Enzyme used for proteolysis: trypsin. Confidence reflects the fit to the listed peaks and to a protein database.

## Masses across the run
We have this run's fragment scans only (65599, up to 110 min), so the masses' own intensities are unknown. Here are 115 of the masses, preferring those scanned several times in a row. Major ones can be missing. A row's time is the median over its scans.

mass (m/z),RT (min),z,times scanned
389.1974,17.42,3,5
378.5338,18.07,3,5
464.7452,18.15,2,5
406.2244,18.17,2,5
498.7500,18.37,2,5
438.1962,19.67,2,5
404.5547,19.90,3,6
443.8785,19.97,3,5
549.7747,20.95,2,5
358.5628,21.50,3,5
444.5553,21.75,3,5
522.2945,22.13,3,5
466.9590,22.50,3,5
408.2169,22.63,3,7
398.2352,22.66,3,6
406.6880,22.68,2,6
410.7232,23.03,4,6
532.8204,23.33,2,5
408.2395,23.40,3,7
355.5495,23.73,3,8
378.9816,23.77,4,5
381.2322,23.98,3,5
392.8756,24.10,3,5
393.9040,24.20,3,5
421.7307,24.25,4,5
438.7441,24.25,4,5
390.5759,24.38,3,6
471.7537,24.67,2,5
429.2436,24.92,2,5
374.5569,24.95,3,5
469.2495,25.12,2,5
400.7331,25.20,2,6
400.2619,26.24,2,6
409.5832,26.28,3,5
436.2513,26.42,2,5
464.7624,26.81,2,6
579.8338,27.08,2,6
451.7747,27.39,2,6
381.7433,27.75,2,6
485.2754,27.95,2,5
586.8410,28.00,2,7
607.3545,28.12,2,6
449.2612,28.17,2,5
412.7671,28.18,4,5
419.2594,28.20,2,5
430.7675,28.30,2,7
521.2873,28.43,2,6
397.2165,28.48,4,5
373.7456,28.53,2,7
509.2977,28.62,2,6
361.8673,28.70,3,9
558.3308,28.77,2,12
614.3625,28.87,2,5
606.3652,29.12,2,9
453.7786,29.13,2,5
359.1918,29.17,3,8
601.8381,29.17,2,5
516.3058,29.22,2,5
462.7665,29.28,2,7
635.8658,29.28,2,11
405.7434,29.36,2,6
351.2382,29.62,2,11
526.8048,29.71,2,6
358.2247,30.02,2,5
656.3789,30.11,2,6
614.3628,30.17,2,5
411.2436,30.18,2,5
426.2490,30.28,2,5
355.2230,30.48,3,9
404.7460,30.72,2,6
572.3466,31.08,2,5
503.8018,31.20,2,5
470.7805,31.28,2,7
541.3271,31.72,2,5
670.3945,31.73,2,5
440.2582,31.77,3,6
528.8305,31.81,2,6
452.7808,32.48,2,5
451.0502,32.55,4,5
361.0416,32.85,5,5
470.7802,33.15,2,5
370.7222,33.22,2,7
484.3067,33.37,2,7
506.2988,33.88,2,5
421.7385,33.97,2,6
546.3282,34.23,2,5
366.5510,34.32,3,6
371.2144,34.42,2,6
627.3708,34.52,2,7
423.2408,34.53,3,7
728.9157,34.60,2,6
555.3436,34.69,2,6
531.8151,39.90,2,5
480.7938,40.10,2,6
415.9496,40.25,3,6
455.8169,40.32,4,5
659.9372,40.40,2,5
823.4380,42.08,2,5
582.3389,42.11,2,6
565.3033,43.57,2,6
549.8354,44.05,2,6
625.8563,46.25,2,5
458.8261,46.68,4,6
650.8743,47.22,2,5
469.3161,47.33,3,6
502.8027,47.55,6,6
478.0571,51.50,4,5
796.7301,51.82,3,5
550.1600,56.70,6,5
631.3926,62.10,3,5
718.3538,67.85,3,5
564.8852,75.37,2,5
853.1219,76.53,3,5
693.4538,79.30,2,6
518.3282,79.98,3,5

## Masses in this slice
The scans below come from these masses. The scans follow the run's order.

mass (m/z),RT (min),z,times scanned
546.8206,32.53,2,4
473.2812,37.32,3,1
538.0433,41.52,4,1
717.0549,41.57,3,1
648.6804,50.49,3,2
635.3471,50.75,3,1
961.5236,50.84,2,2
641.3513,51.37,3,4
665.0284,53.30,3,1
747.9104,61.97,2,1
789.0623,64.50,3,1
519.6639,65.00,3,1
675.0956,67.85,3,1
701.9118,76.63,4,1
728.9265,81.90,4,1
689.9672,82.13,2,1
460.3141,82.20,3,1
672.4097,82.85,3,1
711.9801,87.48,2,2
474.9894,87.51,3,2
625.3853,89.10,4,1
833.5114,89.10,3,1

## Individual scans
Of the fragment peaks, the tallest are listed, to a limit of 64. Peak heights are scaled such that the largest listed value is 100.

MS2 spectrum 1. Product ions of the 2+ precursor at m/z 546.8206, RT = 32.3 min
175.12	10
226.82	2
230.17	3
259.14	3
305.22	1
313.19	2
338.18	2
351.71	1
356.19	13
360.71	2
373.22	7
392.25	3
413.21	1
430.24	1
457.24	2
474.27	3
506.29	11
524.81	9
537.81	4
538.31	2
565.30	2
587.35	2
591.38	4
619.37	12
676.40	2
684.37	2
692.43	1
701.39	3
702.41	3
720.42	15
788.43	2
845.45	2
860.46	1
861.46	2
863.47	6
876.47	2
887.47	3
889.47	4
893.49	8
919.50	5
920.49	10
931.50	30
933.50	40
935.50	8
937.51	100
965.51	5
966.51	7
Candidate: [TMTpro]-SNITPTR
Conf.: 0.99
Peaks accounted for: b4 at 720.42, y3-NH3 at 356.19, b3 at 619.37, b2 at 506.29, y1 at 175.12, y3 at 373.22, a3 at 591.38, parent-H2O^2 at 537.81, y4 at 474.27, b4-H2O at 702.41, y2-NH3 at 259.14, y6 at 701.39, b1 at 392.25, y4-NH3 at 457.24, parent-NH3^2 at 538.31, y5 at 587.35, y6-NH3 at 684.37, a4 at 692.43, intact tag at 305.22

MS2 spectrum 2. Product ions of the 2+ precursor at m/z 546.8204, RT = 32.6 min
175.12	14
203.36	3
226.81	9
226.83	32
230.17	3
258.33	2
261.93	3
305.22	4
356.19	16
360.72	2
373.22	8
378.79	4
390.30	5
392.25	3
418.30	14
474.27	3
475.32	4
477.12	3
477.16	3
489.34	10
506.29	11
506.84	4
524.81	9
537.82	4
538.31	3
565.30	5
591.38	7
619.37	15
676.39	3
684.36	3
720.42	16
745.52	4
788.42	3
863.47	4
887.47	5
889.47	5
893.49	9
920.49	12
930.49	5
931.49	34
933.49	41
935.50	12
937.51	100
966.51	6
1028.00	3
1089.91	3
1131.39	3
Same precursor as scan 1 and at about the same time. Recurring here: that scan's b1, b2, b3, b4, y1, y3 and y4.
Candidate: [TMTpro]-SNITPTR
Conf.: 0.95
Peaks accounted for: y3-NH3 at 356.19, b4 at 720.42, b3 at 619.37, y1 at 175.12, b2 at 506.29, y3 at 373.22, a3 at 591.38, intact tag at 305.22, parent-H2O^2 at 537.82, b1 at 392.25, y4 at 474.27, parent-NH3^2 at 538.31, y6-NH3 at 684.36

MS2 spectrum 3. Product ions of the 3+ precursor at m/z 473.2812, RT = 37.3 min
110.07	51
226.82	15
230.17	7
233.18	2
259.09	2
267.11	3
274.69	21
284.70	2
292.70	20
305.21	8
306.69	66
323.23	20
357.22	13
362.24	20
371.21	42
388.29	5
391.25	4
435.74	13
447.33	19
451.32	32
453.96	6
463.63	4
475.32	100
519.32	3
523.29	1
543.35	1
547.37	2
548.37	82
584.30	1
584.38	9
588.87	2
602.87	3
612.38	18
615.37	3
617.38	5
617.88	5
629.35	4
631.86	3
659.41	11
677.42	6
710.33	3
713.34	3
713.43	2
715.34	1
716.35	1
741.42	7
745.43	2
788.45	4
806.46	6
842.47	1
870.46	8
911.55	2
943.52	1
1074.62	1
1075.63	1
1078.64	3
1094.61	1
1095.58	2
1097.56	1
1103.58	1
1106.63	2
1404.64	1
Candidate: [TMTpro]-GLHEEPK[TMTpro]
Conf.: 0.99
Peaks accounted for: b2 at 475.32, y2 at 548.37, b3^2 at 306.69, H immonium at 110.07, b4^2 at 371.21, y1 at 451.32, y2^2 at 274.69, b1 at 362.24, a2 at 447.33, b3 at 612.38, b5^2 at 435.74, y3-H2O at 659.41, a3 at 584.38, intact tag at 305.21, b5 at 870.46, b4 at 741.42, y3 at 677.42, y4 at 806.46, y4-H2O at 788.45, int(HE) at 267.11, int(EE) at 259.09, a4 at 713.43, a5 at 842.47, y5 at 943.52

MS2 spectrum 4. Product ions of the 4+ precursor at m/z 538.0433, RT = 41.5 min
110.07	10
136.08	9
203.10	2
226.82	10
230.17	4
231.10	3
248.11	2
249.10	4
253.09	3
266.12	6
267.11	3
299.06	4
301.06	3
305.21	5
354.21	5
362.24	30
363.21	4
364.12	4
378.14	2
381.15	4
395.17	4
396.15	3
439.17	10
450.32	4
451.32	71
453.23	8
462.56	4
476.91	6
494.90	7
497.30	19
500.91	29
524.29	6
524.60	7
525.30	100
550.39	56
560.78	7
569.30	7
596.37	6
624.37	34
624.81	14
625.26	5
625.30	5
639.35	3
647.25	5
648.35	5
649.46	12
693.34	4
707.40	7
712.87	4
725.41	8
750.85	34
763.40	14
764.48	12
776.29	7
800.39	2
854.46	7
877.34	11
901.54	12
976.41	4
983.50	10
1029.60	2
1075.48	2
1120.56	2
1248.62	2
Candidate: [TMTpro]-GYVTEEHQHDVVK[TMTpro]
Conf.: 0.99
Peaks accounted for: b2 at 525.30, y1 at 451.32, y2 at 550.39, b10^2 at 750.85, b3 at 624.37, b1 at 362.24, b10^3 at 500.91, a2 at 497.30, b8^2 at 624.81, y10^2 at 763.40, y3 at 649.46, y4 at 764.48, y5 at 901.54, H immonium at 110.07, b6 at 983.50, Y immonium at 136.08, b4 at 725.41, b7^2 at 560.78, b5 at 854.46, b4-H2O at 707.40, a3 at 596.37, int(HQ) at 266.12, y8^2 at 648.35, intact tag at 305.21, int(EHQ) at 395.17, b9^3 at 462.56, b9^2 at 693.34, y9^2 at 712.87, int(EH-H2O) at 249.10, int(QHD) at 381.15, int(EH) at 267.11, y8-H2O^2 at 639.35, int(EEH) at 396.15, int(HD) at 253.09, int(TE) at 231.10, b7 at 1120.56, int(EEH-H2O) at 378.14, b11^2 at 800.39, int(TE-CO) at 203.10, y6 at 1029.60, b8 at 1248.62

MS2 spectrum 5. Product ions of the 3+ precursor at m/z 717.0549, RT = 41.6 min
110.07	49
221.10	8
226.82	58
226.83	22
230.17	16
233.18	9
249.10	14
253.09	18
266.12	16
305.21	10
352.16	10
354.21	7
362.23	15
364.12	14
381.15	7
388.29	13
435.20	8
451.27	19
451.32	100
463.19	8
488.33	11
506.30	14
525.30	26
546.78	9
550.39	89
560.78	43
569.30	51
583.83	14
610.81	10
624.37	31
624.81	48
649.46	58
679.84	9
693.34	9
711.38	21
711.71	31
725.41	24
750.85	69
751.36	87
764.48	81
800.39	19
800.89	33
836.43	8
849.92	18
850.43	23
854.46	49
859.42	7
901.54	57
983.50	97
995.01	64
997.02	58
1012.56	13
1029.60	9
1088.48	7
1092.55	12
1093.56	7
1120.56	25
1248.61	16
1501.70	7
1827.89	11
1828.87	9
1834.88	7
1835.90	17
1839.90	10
Same neutral mass as scan 4, in a different charge state and at about the same time. Shared peaks include scan 4's b10^2, b11^2, y1, y2, y3, y4, y5 and y6.
Candidate: [TMTpro]-GYVTEEHQHDVVK[TMTpro]
Conf.: 0.99
Peaks accounted for: y1 at 451.32, b6 at 983.50, y2 at 550.39, b10^2 isotope at 751.36, y4 at 764.48, b10^2 at 750.85, y3 at 649.46, y5 at 901.54, H immonium at 110.07, b5 at 854.46, b8^2 at 624.81, b7^2 at 560.78, b11^2 isotope at 800.89, parent-NH3^3 isotope at 711.71, b3 at 624.37, b2 at 525.30, b7 at 1120.56, b4 at 725.41, b12^2 isotope at 850.43, parent-NH3^3 at 711.38, y5^2 at 451.27, b11^2 at 800.39, int(HD) at 253.09, b12^2 at 849.92, int(HQ) at 266.12, b8 at 1248.61, b1 at 362.23, y6-H2O^2 at 506.30, y7^2 at 583.83, y6-NH3 at 1012.56, intact tag at 305.21, int(HDV) at 352.16, b9^2 at 693.34, y6 at 1029.60, int(QHD) at 381.15

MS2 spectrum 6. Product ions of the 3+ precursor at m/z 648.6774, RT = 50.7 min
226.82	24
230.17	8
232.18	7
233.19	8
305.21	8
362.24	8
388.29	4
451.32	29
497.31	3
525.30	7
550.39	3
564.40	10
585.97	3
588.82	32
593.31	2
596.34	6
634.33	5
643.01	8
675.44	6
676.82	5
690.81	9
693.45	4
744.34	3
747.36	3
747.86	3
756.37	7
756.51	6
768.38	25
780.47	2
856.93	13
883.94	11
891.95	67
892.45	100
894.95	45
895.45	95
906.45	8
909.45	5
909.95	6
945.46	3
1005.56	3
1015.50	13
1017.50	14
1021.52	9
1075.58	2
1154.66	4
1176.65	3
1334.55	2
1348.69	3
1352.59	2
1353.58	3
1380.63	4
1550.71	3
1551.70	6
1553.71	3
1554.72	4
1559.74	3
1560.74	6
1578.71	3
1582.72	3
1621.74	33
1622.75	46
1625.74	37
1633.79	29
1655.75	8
Candidate: no confident match

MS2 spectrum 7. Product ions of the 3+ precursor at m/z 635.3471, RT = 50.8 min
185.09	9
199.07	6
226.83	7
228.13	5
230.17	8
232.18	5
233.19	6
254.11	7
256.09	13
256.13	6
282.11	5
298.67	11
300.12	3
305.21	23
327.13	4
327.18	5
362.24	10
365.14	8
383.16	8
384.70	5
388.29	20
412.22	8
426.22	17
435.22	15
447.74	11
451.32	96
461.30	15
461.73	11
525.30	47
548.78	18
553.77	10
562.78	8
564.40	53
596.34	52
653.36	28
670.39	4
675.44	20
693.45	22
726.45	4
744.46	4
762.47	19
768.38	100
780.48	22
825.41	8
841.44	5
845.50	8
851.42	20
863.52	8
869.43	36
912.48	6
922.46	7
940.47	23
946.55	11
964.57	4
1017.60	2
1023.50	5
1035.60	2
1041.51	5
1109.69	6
Candidate: [TMTpro]-GYAGDTATT[Dehydrated]SEIK[TMTpro]
Conf.: 0.65
Alternative assignments: [TMTpro]-GYAGDTATTS[Dehydrated]EIK[TMTpro], probability 0.20
Peaks accounted for, taking the likeliest candidate: b5 at 768.38, y1 at 451.32, y2 at 564.40, b3 at 596.34, b2 at 525.30, b6 at 869.43, b4 at 653.36, b7 at 940.47, intact tag at 305.21, y3 at 693.45, y4 at 780.48, y3-H2O at 675.44, b6-H2O at 851.42, y4-H2O at 762.47, y6-H2O at 946.55, b1 at 362.24, int(TT[Dehydrated]) at 185.09, y5 at 863.52, y5-H2O at 845.50, b7-H2O at 922.46, a7 at 912.48, int(ATT[Dehydrated]) at 256.13, a6 at 841.44, int(T[Dehydrated]SE-H2O) at 282.11, b8-H2O at 1023.50, b8 at 1041.51, y6 at 964.57, int(T[Dehydrated]SE) at 300.12, y7 at 1035.60, y7-H2O at 1017.60

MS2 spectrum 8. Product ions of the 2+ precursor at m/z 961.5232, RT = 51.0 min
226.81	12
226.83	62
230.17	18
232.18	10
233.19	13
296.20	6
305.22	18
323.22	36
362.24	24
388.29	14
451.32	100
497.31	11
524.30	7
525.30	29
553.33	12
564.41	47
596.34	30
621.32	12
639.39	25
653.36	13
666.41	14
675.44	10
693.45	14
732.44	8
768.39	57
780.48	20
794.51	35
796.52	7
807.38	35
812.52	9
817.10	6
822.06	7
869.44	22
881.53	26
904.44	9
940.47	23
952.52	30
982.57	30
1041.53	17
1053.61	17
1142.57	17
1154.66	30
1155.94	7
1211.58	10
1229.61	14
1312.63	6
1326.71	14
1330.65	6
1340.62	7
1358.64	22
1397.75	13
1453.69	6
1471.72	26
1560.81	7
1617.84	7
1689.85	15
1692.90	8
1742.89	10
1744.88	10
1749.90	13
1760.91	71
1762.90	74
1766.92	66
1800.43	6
Candidate: [TMTpro]-GYAGDTATTSEIK[TMTpro]
Conf.: 0.99
Peaks accounted for: y1 at 451.32, b5 at 768.39, y2 at 564.41, parent-H2O^2 at 952.52, y8 at 1154.66, b3 at 596.34, y6 at 982.57, b2 at 525.30, b12 at 1471.72, y5 at 881.53, b1 at 362.24, b7 at 940.47, b11 at 1358.64, b6 at 869.44, y4 at 780.48, intact tag at 305.22, b8 at 1041.53, y7 at 1053.61, b9 at 1142.57, y10 at 1326.71, b10 at 1229.61, y3 at 693.45, y11 at 1397.75, b4 at 653.36, a2 at 497.31, y3-H2O at 675.44, b10-H2O at 1211.58, y12 at 1560.81, b11-H2O at 1340.62, a11 at 1330.65

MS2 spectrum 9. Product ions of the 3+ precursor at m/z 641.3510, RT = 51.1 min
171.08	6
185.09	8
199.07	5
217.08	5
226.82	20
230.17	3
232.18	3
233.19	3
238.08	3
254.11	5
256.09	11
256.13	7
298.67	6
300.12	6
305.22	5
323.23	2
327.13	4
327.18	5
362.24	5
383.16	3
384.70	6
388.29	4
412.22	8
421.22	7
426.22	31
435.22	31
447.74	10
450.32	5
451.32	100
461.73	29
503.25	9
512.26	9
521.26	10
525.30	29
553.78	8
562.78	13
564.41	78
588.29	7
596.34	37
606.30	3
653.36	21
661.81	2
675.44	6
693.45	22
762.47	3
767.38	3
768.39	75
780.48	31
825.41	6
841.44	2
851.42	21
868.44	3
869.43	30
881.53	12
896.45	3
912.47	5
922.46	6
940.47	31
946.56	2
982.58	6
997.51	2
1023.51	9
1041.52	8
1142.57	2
Same neutral mass as scan 8, in a different charge state and at about the same time. The peaks in common include that scan's b8, b9, y1, y2, y3, y4, y5 and y6.
Candidate: [TMTpro]-GYAGDTATTSEIK[TMTpro]
Conf.: 0.99
Peaks accounted for: y1 at 451.32, y2 at 564.41, b5 at 768.39, b3 at 596.34, y4 at 780.48, b7 at 940.47, b6 at 869.43, b2 at 525.30, y3 at 693.45, b6-H2O at 851.42, b4 at 653.36, y5 at 881.53, b8-H2O at 1023.51, b8 at 1041.52, y3-H2O at 675.44, b7-H2O at 922.46, y6 at 982.58, int(DT-H2O) at 199.07, int(DT) at 217.08, b1 at 362.24, a7 at 912.47, intact tag at 305.22, y4-H2O at 762.47, a6 at 841.44, b9 at 1142.57

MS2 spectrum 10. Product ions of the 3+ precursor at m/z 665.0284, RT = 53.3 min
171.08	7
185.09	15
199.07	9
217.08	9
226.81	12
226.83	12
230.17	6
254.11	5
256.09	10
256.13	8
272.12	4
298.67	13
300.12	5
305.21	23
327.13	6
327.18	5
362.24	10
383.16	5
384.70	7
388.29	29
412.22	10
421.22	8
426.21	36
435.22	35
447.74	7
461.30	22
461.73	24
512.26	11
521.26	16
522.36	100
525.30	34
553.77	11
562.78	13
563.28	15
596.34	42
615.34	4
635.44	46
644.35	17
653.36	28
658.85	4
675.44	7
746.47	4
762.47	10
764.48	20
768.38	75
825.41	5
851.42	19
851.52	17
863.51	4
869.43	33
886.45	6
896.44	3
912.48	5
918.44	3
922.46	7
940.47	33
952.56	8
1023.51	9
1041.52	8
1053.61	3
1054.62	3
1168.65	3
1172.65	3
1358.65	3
Compared with scan 8, the neutral mass is about 71.03 Da heavier. The peaks in common include scan 8's b2, b3, b4, b5, b6, b7, b8 and b11. Moved by the same mass: that scan's y1 to 522.36 (y2 here), y2 to 635.44 (y3 here), y3 to 764.48 (y4 here), y4 to 851.52 (y5 here), y5 to 952.56 (y6 here).
Candidate: [TMTpro]-GYAGDTATTSEIK[TMTpro]A
Conf.: 0.99
Peaks accounted for: y2 at 522.36, b5 at 768.38, y3 at 635.44, b3 at 596.34, b2 at 525.30, b6 at 869.43, b7 at 940.47, b4 at 653.36, intact tag at 305.21, y4 at 764.48, b6-H2O at 851.42, y5 at 851.52, int(SEIK[TMTpro]) at 762.47, b1 at 362.24, int(DT) at 217.08, int(DT-H2O) at 199.07, b8-H2O at 1023.51, y6 at 952.56, b8 at 1041.52, b7-H2O at 922.46, int(EIK[TMTpro]) at 675.44, a7 at 912.48, y4-H2O at 746.47, b11 at 1358.65, y7 isotope at 1054.62, y7 at 1053.61

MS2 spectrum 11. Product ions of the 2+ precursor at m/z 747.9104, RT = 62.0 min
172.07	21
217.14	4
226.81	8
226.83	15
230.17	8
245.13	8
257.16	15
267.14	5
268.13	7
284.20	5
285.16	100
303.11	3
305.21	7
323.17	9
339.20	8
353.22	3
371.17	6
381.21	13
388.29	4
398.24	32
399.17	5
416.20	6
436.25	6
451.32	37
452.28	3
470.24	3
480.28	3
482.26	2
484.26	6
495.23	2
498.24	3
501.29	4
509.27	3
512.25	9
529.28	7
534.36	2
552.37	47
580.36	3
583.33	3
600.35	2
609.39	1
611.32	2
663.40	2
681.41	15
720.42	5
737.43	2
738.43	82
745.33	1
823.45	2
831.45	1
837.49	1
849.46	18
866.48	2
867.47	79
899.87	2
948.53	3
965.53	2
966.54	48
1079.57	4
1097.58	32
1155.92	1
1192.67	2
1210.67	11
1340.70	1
Candidate: NGLLMVEGETK[TMTpro]
Conf.: 0.99
Peaks accounted for: b3 at 285.16, y4 at 738.43, y5 at 867.47, y6 at 966.54, y2 at 552.37, y1 at 451.32, b4 at 398.24, y7 at 1097.58, b2 at 172.07, y5-H2O at 849.46, a3 at 257.16, y3 at 681.41, b4-NH3 at 381.21, y8 at 1210.67, b5-NH3 at 512.25, int(LM) at 245.13, b3-NH3 at 268.13, intact tag at 305.21, b5 at 529.28, y4-H2O at 720.42, int(GLL) at 284.20, b3-H2O at 267.14, int(LM-CO) at 217.14, y7-H2O at 1079.57, a5 at 501.29, y6-H2O at 948.53, y3-H2O at 663.40, y2-H2O at 534.36, b6-NH3 at 611.32

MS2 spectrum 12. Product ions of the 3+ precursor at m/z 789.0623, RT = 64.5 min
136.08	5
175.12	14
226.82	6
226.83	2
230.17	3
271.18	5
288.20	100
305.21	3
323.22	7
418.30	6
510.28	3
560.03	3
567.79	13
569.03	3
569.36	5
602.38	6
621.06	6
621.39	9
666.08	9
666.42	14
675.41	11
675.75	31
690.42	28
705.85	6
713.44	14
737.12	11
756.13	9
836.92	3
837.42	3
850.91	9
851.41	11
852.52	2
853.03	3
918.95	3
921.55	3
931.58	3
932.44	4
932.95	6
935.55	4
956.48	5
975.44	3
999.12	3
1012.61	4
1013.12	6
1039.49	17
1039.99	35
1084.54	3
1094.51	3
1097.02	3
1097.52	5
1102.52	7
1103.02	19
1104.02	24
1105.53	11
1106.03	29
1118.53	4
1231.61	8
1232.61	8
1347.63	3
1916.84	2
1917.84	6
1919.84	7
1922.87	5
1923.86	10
Candidate: [TMTpro]-LSNERDDFQYQYVDIR
Conf.: 0.99
Peaks accounted for: y2 at 288.20, b14^2 isotope at 1039.99, b14^2 at 1039.49, y1 at 175.12, b7^2 at 567.79, b11^2 isotope at 851.41, b11^2 at 850.91, y9 isotope at 1232.61, y9 at 1231.61, b1 at 418.30, b12^2 isotope at 932.95, y2-NH3 at 271.18, Y immonium at 136.08, y7 at 956.48, b12^2 at 932.44, b6^2 at 510.28, y8 at 1084.54, intact tag at 305.21

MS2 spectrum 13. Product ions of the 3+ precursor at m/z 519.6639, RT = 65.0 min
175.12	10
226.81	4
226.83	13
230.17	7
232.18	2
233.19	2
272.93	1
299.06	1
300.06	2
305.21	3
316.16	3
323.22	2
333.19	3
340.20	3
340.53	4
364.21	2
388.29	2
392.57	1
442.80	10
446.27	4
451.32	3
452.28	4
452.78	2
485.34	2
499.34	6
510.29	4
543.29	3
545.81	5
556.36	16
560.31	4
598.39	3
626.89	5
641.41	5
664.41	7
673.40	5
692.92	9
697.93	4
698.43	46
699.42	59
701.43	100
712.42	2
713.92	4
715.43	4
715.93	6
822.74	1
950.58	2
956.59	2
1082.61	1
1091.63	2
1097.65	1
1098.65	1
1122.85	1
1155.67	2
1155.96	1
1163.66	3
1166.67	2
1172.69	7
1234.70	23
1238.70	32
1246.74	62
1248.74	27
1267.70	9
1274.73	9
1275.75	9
Candidate: [TMTpro]-FK[TMTpro]LNLGTR
Conf.: 0.90
Peaks accounted for: b4^2 at 556.36, b2^2 at 442.80, y1 at 175.12, b3^2 at 499.34, b6^2 at 641.41, y6 at 673.40, b1 at 452.28, y5 at 560.31, y4 at 446.27, y3 at 333.19, intact tag at 305.21, y5-NH3 at 543.29, y3-NH3 at 316.16

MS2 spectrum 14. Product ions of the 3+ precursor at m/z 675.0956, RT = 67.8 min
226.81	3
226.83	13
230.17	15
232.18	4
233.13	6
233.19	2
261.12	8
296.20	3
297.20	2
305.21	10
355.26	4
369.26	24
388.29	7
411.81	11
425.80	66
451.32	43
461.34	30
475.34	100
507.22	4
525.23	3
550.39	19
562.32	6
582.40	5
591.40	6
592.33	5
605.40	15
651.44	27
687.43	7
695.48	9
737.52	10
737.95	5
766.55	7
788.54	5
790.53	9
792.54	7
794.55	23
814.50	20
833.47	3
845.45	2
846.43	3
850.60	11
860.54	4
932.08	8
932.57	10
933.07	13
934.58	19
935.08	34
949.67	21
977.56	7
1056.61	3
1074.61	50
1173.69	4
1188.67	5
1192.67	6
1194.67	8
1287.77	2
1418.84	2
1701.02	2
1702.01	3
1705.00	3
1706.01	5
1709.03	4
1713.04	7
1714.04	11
Candidate: [TMTpro]-K[TMTpro]LVPYYTVK[TMTpro]
Conf.: 0.99
Peaks accounted for: b3^2 at 475.34, b2^2 at 425.80, y6 at 1074.61, y1 at 451.32, y3 at 651.44, b1^2 at 369.26, b3 at 949.67, y4 at 814.50, y2 at 550.39, b5^2 at 605.40, b2 at 850.60, intact tag at 305.21, b1 at 737.52, int(PY) at 261.12, y5 at 977.56, int(PY-CO) at 233.13, y7 at 1173.69, int(PYYT) at 525.23, y6-H2O at 1056.61

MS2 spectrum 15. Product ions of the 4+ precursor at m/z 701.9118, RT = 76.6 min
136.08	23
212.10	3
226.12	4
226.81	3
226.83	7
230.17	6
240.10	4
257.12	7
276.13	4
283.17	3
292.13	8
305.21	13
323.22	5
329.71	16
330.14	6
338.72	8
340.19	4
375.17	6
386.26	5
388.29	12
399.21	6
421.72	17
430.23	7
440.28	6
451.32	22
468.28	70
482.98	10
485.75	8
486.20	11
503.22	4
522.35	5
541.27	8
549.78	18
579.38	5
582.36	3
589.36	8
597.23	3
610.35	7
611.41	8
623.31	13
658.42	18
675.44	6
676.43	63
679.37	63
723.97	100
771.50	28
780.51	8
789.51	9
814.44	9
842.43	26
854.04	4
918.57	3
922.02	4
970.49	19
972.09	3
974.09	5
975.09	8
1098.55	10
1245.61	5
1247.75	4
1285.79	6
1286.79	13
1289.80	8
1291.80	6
Candidate: [TMTpro]-YPNYQQFIPQK[TMTpro]LPQK[TMTpro]
Conf.: 0.99
Peaks accounted for: y7^2 at 723.97, b1 at 468.28, y3 at 676.43, b3 at 679.37, y4-H2O at 771.50, b4 at 842.43, Y immonium at 136.08, y1 at 451.32, b5 at 970.49, y3-H2O at 658.42, intact tag at 305.21, b6 at 1098.55, y7^3 at 482.98, y4 at 789.51, a4 at 814.44, int(YQ) at 292.13, y3^2 at 338.72, y8^2 at 780.51, y5^2 at 611.41, int(QQ) at 257.12, a1 at 440.28, int(PNY) at 375.17, y6^2 at 675.44, y2 at 579.38, y9^2 at 854.04, int(QF) at 276.13, int(PQ) at 226.12, int(PNYQ) at 503.22, int(PN) at 212.10

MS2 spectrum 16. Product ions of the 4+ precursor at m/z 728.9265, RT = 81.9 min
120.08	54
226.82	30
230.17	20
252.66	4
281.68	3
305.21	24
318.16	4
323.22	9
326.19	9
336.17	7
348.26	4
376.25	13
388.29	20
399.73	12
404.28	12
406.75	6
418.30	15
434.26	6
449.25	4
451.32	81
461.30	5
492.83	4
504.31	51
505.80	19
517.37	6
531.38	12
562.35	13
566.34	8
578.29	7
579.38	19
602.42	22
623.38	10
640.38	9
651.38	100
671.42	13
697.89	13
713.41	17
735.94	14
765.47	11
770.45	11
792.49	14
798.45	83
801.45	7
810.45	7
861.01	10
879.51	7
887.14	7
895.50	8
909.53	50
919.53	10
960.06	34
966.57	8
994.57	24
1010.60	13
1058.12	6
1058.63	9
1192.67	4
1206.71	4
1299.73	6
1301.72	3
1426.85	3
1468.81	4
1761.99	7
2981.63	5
Candidate: [TMTpro]-AQFFPVPTHLEK[TMTpro]PVFDK[TMTpro]
Conf.: 0.85
Alternative assignments: [TMTpro]-AQFFPVPTHIEK[TMTpro]PVFDK[TMTpro], probability 0.10
Peaks accounted for, taking the likeliest candidate: b3 at 651.38, b4 at 798.45, y1 at 451.32, F immonium at 120.08, b2 at 504.31, y5 at 909.53, y11^2 at 960.06, b6 at 994.57, intact tag at 305.21, y3 at 713.41, y8^2 at 792.49, y7^2 at 735.94, int(PTHLEK[TMTpro]) at 1010.60, int(EK[TMTpro]) at 562.35, y6^2 at 671.42, b1 at 376.25, a4 at 770.45, y9^2 at 861.01, a3 at 623.38, y11^3 at 640.38, y13^2 isotope at 1058.63, y2 at 566.34, b5 at 895.50, a6 at 966.57, int(PTHLE) at 578.29, int(PTH) at 336.17, y4^2 at 406.75, y13^2 at 1058.12, b8 at 1192.67, int(PTH-H2O) at 318.16, a1 at 348.26, int(PTHL) at 449.25

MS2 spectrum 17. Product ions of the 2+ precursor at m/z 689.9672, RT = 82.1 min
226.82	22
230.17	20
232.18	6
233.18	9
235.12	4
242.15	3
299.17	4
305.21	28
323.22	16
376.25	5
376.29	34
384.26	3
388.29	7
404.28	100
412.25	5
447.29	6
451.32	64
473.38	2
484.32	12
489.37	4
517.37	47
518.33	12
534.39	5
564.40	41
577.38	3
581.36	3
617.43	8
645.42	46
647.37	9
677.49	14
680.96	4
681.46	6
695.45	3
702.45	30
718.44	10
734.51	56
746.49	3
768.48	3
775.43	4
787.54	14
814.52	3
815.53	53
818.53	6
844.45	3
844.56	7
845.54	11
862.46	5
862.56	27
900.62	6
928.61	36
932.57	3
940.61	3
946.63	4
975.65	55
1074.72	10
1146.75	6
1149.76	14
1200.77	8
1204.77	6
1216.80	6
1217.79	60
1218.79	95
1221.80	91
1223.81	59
Candidate: [TMTpro]-VLQGLLK[TMTpro]
Conf.: 0.99
Peaks accounted for: b1 at 404.28, y1 at 451.32, y4 at 734.51, y6 at 975.65, b5 at 815.53, b2 at 517.37, b3 at 645.42, y2 at 564.40, b6 at 928.61, a1 at 376.29, b4 at 702.45, intact tag at 305.21, y5 at 862.56, y3 at 677.49, a5 at 787.54, y5-NH3 at 845.54, a3 at 617.43, parent-NH3^2 at 681.46, a6 at 900.62, int(LQGL) at 412.25, parent-H2O^2 at 680.96, a2 at 489.37, int(LQG) at 299.17, int(LQ) at 242.15

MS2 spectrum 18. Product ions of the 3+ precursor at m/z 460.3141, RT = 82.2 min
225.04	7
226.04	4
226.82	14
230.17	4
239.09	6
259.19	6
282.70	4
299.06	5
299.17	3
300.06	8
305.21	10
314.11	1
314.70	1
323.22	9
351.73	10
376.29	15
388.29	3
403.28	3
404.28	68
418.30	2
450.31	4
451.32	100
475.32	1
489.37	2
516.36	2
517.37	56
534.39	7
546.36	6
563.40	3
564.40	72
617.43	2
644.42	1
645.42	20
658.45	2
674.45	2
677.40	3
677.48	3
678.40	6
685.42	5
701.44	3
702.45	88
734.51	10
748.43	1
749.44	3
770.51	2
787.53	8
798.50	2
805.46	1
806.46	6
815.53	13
The same neutral mass as scan 17, at another charge and at about the same time. Recurring here: scan 17's b2, b3, b4, b5, y1, y2, y3 and y4.
Candidate: [TMTpro]-VLQGLLK[TMTpro]
Conf.: 0.99
Peaks accounted for: y1 at 451.32, b4 at 702.45, y2 at 564.40, b1 at 404.28, b2 at 517.37, b3 at 645.42, a1 at 376.29, b5 at 815.53, y4 at 734.51, intact tag at 305.21, a5 at 787.53, b4-NH3 at 685.42, y2^2 at 282.70, y3 at 677.48, int(LQG) at 299.17, b5-NH3 at 798.50, a3 at 617.43, a2 at 489.37, a4 at 674.45

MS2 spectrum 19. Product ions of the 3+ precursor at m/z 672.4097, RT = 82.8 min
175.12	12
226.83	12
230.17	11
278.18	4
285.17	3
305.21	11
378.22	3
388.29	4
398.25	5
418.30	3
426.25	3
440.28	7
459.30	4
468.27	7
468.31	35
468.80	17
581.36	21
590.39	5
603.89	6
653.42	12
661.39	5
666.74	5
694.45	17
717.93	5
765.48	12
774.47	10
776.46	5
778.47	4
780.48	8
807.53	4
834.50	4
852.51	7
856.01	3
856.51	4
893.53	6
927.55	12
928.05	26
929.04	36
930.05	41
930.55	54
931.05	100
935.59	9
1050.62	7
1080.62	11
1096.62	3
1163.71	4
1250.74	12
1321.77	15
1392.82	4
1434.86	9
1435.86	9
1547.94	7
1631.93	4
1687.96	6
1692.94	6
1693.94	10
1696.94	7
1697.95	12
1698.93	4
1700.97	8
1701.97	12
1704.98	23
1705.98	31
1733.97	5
Candidate: [TMTpro]-YLLASLDQSLK[TMTpro]R
Conf.: 0.75
Alternative assignments: [TMTpro]-YLIASLDQSLK[TMTpro]R, probability 0.25
Peaks accounted for, taking the likeliest candidate: b2 at 581.36, b3 at 694.45, y9 at 1321.77, b4 at 765.48, y8 at 1250.74, y1 at 175.12, b7 at 1080.62, intact tag at 305.21, y11^2 at 774.47, y10 isotope at 1435.86, y5 at 935.59, y10 at 1434.86, b1 at 468.27, y6 at 1050.62, a1 at 440.28, b5 at 852.51, y11 at 1547.94, y10^2 at 717.93, y2-NH3 at 590.39, y9^2 at 661.39, parent-NH3^3 at 666.74, y5-H2O^2 at 459.30, b5-H2O at 834.50, y7 at 1163.71, y4 at 807.53

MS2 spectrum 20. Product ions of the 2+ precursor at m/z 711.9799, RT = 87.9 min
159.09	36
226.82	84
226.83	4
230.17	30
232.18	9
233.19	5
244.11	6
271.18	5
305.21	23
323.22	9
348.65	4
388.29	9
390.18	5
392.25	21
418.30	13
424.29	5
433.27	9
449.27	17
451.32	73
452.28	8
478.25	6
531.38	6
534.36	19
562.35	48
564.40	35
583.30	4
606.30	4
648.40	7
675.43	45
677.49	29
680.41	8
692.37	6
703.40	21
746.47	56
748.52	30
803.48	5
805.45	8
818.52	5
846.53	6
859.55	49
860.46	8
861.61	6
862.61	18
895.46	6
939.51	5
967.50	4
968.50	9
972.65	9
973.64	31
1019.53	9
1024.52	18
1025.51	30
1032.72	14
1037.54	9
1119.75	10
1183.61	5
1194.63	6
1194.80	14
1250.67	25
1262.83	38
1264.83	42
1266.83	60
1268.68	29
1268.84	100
Candidate: [TMTpro]-SGILALLK[TMTpro]
Conf.: 0.99
Peaks accounted for: y1 at 451.32, b5 at 746.47, b6 at 859.55, b3 at 562.35, b4 at 675.43, y2 at 564.40, y4 at 748.52, y3 at 677.49, intact tag at 305.21, b1 at 392.25, a3 at 534.36, b2 at 449.27, b7 at 972.65, y5 at 861.61

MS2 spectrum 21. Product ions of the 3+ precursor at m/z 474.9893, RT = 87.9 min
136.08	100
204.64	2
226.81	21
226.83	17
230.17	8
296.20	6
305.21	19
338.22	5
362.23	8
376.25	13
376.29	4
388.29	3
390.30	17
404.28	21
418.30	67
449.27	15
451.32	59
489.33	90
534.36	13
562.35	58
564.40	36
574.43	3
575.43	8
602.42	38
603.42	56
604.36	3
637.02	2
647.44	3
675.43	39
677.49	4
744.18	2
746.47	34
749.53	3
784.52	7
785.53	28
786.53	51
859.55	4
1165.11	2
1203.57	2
The same neutral mass as scan 20, in a different charge state and at about the same time. The peaks in common include that scan's b2, b3, b4, b5, b6, y1, y2 and y3.
Candidate: [TMTpro]-SGILALLK[TMTpro]
Conf.: 0.99
Peaks accounted for: y1 at 451.32, b3 at 562.35, b4 at 675.43, y2 at 564.40, b5 at 746.47, intact tag at 305.21, b2 at 449.27, a3 at 534.36, y3 at 677.49, b6 at 859.55, a4 at 647.44

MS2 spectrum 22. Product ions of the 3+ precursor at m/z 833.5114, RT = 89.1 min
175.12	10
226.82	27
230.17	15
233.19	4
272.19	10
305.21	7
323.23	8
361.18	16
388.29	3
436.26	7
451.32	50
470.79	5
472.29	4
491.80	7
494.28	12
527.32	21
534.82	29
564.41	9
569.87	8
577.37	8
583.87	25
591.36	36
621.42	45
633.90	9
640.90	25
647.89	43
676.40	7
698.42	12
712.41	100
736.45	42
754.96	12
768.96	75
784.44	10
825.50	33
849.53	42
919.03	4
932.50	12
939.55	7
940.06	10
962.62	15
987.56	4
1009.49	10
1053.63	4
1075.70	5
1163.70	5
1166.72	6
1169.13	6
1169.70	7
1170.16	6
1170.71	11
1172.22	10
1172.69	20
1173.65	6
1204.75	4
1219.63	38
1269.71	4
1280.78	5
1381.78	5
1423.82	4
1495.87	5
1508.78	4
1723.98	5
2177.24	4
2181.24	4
Candidate: [TMTpro]-MK[TMTpro]NALQELIIDGIK[TMTpro]
Conf.: 0.99
Peaks accounted for: b7^2 at 712.41, b8^2 at 768.96, y1 at 451.32, y3 at 621.42, b6^2 at 647.89, y5 at 849.53, y4 at 736.45, b9^2 at 825.50, b5^2 at 583.87, b4^2 at 527.32, y6 at 962.62, b11^2 isotope at 940.06, y2 at 564.41, intact tag at 305.21, b11^2 at 939.55, b3^2 at 491.80, b1 at 436.26, b5 at 1166.72, y7 at 1075.70, b4 at 1053.63, b7 at 1423.82, y8 at 1204.75

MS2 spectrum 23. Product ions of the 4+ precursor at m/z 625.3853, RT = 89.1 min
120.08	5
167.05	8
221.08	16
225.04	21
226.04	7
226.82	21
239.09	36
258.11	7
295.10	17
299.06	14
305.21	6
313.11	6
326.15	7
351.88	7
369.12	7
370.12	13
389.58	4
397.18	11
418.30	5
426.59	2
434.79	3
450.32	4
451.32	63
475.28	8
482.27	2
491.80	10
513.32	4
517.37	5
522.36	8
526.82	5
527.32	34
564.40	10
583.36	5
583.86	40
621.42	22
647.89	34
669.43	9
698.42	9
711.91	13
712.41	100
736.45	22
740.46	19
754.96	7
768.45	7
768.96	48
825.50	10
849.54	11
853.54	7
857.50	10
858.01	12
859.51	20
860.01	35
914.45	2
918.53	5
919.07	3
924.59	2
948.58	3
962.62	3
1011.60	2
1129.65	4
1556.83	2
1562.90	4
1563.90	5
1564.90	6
Same neutral mass as scan 22, at another charge and at about the same time. Shared peaks include that scan's b8^2, b9^2, y1, y2, y3, y4, y5 and y6.
Candidate: [TMTpro]-MK[TMTpro]NALQELIIDGIK[TMTpro]
Conf.: 0.99
Peaks accounted for: b7^2 at 712.41, y1 at 451.32, b8^2 at 768.96, b5^2 at 583.86, b6^2 at 647.89, b4^2 at 527.32, y3 at 621.42, y4 at 736.45, y5 at 849.54, b9^2 at 825.50, y2 at 564.40, b3^2 at 491.80, int(QE) at 258.11, intact tag at 305.21, y6 at 962.62, b2^2 at 434.79

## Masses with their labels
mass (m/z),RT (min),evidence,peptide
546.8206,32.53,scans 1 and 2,[TMTpro]-SNITPTR
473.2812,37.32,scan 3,[TMTpro]-GLHEEPK[TMTpro]
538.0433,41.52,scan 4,[TMTpro]-GYVTEEHQHDVVK[TMTpro]
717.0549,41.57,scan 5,[TMTpro]-GYVTEEHQHDVVK[TMTpro]
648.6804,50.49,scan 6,not assigned
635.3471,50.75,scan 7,[TMTpro]-GYAGDTATT[Dehydrated]SEIK[TMTpro] (site uncertain)
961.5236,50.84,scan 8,[TMTpro]-GYAGDTATTSEIK[TMTpro]
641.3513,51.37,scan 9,[TMTpro]-GYAGDTATTSEIK[TMTpro]
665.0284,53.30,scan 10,[TMTpro]-GYAGDTATTSEIK[TMTpro]A
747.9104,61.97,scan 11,NGLLMVEGETK[TMTpro]
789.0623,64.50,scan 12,[TMTpro]-LSNERDDFQYQYVDIR
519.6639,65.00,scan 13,[TMTpro]-FK[TMTpro]LNLGTR
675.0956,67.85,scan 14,[TMTpro]-K[TMTpro]LVPYYTVK[TMTpro]
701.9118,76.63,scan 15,[TMTpro]-YPNYQQFIPQK[TMTpro]LPQK[TMTpro]
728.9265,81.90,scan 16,[TMTpro]-AQFFPVPTHLEK[TMTpro]PVFDK[TMTpro]
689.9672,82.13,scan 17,[TMTpro]-VLQGLLK[TMTpro]
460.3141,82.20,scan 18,[TMTpro]-VLQGLLK[TMTpro]
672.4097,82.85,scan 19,[TMTpro]-YLLASLDQSLK[TMTpro]R (I or L uncertain)
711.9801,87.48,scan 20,[TMTpro]-SGILALLK[TMTpro]
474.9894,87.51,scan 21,[TMTpro]-SGILALLK[TMTpro]
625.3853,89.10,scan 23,[TMTpro]-MK[TMTpro]NALQELIIDGIK[TMTpro]
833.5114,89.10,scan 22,[TMTpro]-MK[TMTpro]NALQELIIDGIK[TMTpro]